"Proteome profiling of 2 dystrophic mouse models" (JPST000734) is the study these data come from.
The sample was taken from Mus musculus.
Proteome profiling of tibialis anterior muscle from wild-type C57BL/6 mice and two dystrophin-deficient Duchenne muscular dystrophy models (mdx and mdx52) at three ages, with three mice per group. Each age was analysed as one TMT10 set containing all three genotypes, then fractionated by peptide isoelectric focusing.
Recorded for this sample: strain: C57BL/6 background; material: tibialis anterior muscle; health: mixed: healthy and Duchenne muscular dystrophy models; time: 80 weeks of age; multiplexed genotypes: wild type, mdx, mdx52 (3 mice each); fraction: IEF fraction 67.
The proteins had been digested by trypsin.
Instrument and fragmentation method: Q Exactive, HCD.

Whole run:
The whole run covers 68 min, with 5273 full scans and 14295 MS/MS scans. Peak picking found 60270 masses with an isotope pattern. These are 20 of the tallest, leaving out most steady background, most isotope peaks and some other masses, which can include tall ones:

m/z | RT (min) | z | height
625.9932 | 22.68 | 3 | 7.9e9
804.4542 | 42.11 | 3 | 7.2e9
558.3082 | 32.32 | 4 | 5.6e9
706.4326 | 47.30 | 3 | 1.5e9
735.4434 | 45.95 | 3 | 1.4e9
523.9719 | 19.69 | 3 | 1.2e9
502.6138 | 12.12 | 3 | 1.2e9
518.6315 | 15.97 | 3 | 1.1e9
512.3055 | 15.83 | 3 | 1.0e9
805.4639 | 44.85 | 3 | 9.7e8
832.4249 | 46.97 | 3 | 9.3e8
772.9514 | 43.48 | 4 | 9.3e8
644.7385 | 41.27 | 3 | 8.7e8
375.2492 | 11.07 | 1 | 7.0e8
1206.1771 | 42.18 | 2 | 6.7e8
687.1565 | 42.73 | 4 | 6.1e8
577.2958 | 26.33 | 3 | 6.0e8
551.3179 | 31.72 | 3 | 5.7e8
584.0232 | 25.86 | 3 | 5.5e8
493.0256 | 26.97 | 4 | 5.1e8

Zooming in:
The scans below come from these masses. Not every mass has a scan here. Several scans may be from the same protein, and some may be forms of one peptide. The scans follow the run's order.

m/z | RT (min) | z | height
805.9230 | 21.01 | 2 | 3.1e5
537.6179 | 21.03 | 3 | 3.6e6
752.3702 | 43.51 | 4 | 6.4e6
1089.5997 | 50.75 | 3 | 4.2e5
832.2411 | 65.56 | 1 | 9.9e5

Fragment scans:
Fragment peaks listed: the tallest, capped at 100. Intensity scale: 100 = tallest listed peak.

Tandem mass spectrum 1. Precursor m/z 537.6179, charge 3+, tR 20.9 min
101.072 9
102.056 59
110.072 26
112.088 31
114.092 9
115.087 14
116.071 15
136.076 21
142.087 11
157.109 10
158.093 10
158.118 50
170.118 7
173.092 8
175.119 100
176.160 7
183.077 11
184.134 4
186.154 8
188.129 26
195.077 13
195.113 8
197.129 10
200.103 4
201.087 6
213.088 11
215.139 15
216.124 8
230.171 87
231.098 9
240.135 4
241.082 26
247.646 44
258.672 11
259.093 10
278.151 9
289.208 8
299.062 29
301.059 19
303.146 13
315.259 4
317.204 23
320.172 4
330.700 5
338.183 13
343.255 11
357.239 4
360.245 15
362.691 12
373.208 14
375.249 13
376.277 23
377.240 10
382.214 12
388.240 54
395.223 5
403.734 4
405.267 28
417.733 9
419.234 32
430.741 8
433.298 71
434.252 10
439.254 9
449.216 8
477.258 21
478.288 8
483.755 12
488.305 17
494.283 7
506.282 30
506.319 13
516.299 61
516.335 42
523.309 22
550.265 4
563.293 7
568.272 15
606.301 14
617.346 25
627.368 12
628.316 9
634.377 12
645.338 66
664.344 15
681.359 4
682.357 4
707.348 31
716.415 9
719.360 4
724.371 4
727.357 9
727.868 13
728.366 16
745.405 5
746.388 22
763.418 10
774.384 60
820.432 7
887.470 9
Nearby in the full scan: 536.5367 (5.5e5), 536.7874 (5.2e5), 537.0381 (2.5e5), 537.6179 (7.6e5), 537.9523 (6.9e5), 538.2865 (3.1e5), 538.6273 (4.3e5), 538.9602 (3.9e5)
Fragment annotation:
* 175.119 = y1 +R
* 494.283 = y3 +YR
* 247.646 = y3(2+)
* 724.371 = y5 +TE
* 362.691 = y5(2+)
* 419.234 = y6(2+) +I
* 483.755 = y7(2+) +E
* 317.204 = b1 +[+229.1629]-S
* 388.240 = b2 +A
* 516.299 = b3 +Q
* 645.338 = b4 +E
* 774.384 = b5 +E
* 887.470 = b6 +I
* 157.109 = y1-H2O
* 158.093 = y1-NH3
* 477.258 = y3-NH3
* 606.301 = y4-NH3
* 707.348 = y5-NH3
* 820.432 = y6-NH3
* 628.316 = b4-NH3
* 289.208 = a1
* 360.245 = a2
* 488.305 = a3
* 617.346 = a4
* 746.388 = a5
* 449.216 = internal EYR
* 550.265 = internal TEYR
* 101.072 = Q immonium
* 102.056 = E immonium
* 112.088 = R-NH3 immonium
* 136.076 = Y immonium
* 230.171 = whole tag
Sequence: [+229.1629]-SAQEEITEYRR (0.99)
Protein: Neurofilament heavy polypeptide (Nefh, P19246)

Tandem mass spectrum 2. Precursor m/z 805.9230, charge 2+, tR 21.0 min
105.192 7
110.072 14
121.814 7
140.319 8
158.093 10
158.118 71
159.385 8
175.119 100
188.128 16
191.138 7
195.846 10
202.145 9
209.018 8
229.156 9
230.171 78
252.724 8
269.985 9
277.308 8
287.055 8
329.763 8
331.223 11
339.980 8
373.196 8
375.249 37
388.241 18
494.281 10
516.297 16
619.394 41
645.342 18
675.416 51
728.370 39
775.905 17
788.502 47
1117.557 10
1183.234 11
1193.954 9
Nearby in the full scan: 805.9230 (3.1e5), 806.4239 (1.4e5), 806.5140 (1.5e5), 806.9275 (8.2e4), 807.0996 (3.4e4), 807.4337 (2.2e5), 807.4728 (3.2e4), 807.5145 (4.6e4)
The same neutral mass as scan 1, in a different charge state and at about the same time. Recurring here: that scan's b2, b3, b4, y1 and y3.
Fragment annotation:
* 175.119 = y1 +R
* 331.223 = y2 +R
* 494.281 = y3 +Y
* 388.241 = b2 +[+229.1629]-SA
* 516.297 = b3 +Q
* 645.342 = b4 +E
* 1117.557 = b8
* 158.093 = y1-NH3
* 230.171 = whole tag
Sequence: [+229.1629]-SAQEEITEYRR (0.99)
Protein: Neurofilament heavy polypeptide (Nefh, P19246)

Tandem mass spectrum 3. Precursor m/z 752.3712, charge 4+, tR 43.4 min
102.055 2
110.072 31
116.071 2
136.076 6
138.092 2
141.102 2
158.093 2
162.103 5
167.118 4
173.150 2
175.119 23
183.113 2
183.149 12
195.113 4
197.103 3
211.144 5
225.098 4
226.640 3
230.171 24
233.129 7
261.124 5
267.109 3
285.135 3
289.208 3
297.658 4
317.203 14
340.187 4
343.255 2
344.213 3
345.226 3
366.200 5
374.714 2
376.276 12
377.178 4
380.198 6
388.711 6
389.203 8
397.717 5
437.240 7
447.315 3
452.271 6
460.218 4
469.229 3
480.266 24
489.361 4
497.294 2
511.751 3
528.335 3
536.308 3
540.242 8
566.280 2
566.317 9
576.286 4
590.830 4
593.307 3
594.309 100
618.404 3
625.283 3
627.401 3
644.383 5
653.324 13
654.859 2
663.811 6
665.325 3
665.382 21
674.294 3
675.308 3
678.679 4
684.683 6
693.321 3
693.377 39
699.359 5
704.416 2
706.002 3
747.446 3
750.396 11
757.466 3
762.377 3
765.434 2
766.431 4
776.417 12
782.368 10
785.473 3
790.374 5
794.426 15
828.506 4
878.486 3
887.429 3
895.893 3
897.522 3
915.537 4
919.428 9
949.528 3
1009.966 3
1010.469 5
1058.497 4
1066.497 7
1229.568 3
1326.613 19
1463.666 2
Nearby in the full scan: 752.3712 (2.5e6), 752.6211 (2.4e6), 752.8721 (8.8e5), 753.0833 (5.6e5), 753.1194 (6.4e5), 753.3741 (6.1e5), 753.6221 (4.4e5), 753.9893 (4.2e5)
Fragment annotation:
* 175.119 = y1 +R
* 377.178 = y3 +SD
* 540.242 = y4 +Y
* 653.324 = y5 +I
* 782.368 = y6 +E
* 919.428 = y7 +H
* 460.218 = y7(2+)
* 1066.497 = y8 +F
* 1229.568 = y9 +Y
* 1326.613 = y10 +P
* 663.811 = y10(2+)
* 1463.666 = y11 +H
* 1009.966 = y16(2+)
* 1058.497 = y17(2+) +P
* 706.002 = y17(3+)
* 317.203 = b1 +[+229.1629]-S
* 480.266 = b2 +Y
* 594.309 = b3 +N
* 693.377 = b4 +V
* 794.426 = b5 +T
* 158.093 = y1-NH3
* 895.893 = y14-H2O(2+)
* 776.417 = b5-H2O
* 289.208 = a1
* 452.271 = a2
* 566.317 = a3
* 665.382 = a4
* 766.431 = a5
* 167.118 = internal PP-CO
* 183.149 = internal PI-CO
* 195.113 = internal PP
* 197.103 = internal SH-CO
* 211.144 = internal PI
* 225.098 = internal SH
* 233.129 = internal PY-CO
* 261.124 = internal PY
* 267.109 = internal HE
* 285.135 = internal FH
* 340.187 = internal PIE
* 437.240 = internal PPIE
* 469.229 = internal PIEE
* 566.280 = internal PPIEE
* 674.294 = internal PYFHE
* 693.321 = internal PIEESH
* 102.055 = E immonium
* 110.072 = H immonium
* 136.076 = Y immonium
* 230.171 = whole tag
* 1010.469 = y16(2+) iso1
Sequence: [+229.1629]-SYNVTPPPIEESHPYFHEIYSDR (0.99)
Protein: Bisphosphoglycerate mutase (Bpgm, P15327)

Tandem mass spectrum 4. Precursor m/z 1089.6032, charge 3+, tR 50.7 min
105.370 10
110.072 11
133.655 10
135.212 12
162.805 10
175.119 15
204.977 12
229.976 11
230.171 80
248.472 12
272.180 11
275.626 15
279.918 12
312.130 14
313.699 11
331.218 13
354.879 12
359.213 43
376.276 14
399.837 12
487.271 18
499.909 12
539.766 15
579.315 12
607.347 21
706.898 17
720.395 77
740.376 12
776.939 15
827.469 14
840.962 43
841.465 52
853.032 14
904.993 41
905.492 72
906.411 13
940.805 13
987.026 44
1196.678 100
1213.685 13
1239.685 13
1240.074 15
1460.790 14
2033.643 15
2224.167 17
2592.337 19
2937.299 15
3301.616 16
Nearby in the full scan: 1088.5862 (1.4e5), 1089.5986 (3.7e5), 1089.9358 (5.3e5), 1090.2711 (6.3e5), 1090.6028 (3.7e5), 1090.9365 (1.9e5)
Fragment annotation:
* 175.119 = y1 +R
* 1196.678 = y10
* 359.213 = b1 +[+229.1629]-E
* 487.271 = b2 +Q
* 1213.685 = b6
* 607.347 = b6(2+)
* 720.395 = b8(2+) +PE
* 776.939 = b9(2+) +L
* 840.962 = b10(2+) +Q
* 904.993 = b11(2+) +Q
* 331.218 = a1
* 230.171 = whole tag
* 841.465 = b10(2+) iso1
* 905.492 = b11(2+) iso1
Sequence: [+229.1629]-EQPE[+14.0157]K[+229.1629]EPELQQYVPQLQNNTILR (0.20) / [+229.1629]-EQPEK[+229.1629]E[+14.0157]PELQQYVPQLQNNTILR (0.20)
The doubt is over which residue is modified.
Protein: Eukaryotic translation initiation factor 3 subunit A (Eif3a, P23116), if the peptide is right

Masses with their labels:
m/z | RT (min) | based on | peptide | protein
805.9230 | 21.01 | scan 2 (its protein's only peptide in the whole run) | [+229.1629]-SAQEEITEYRR | Nefh (rests on one peptide)
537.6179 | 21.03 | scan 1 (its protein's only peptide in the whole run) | [+229.1629]-SAQEEITEYRR | Nefh (rests on one peptide)
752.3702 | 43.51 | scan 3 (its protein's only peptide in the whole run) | [+229.1629]-SYNVTPPPIEESHPYFHEIYSDR | Bpgm (rests on one peptide)
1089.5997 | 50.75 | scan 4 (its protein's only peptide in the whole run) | [+229.1629]-EQPE[+14.0157]K[+229.1629]EPELQQYVPQLQNNTILR (only a guess) | Eif3a, if the peptide is right (rests on one peptide)
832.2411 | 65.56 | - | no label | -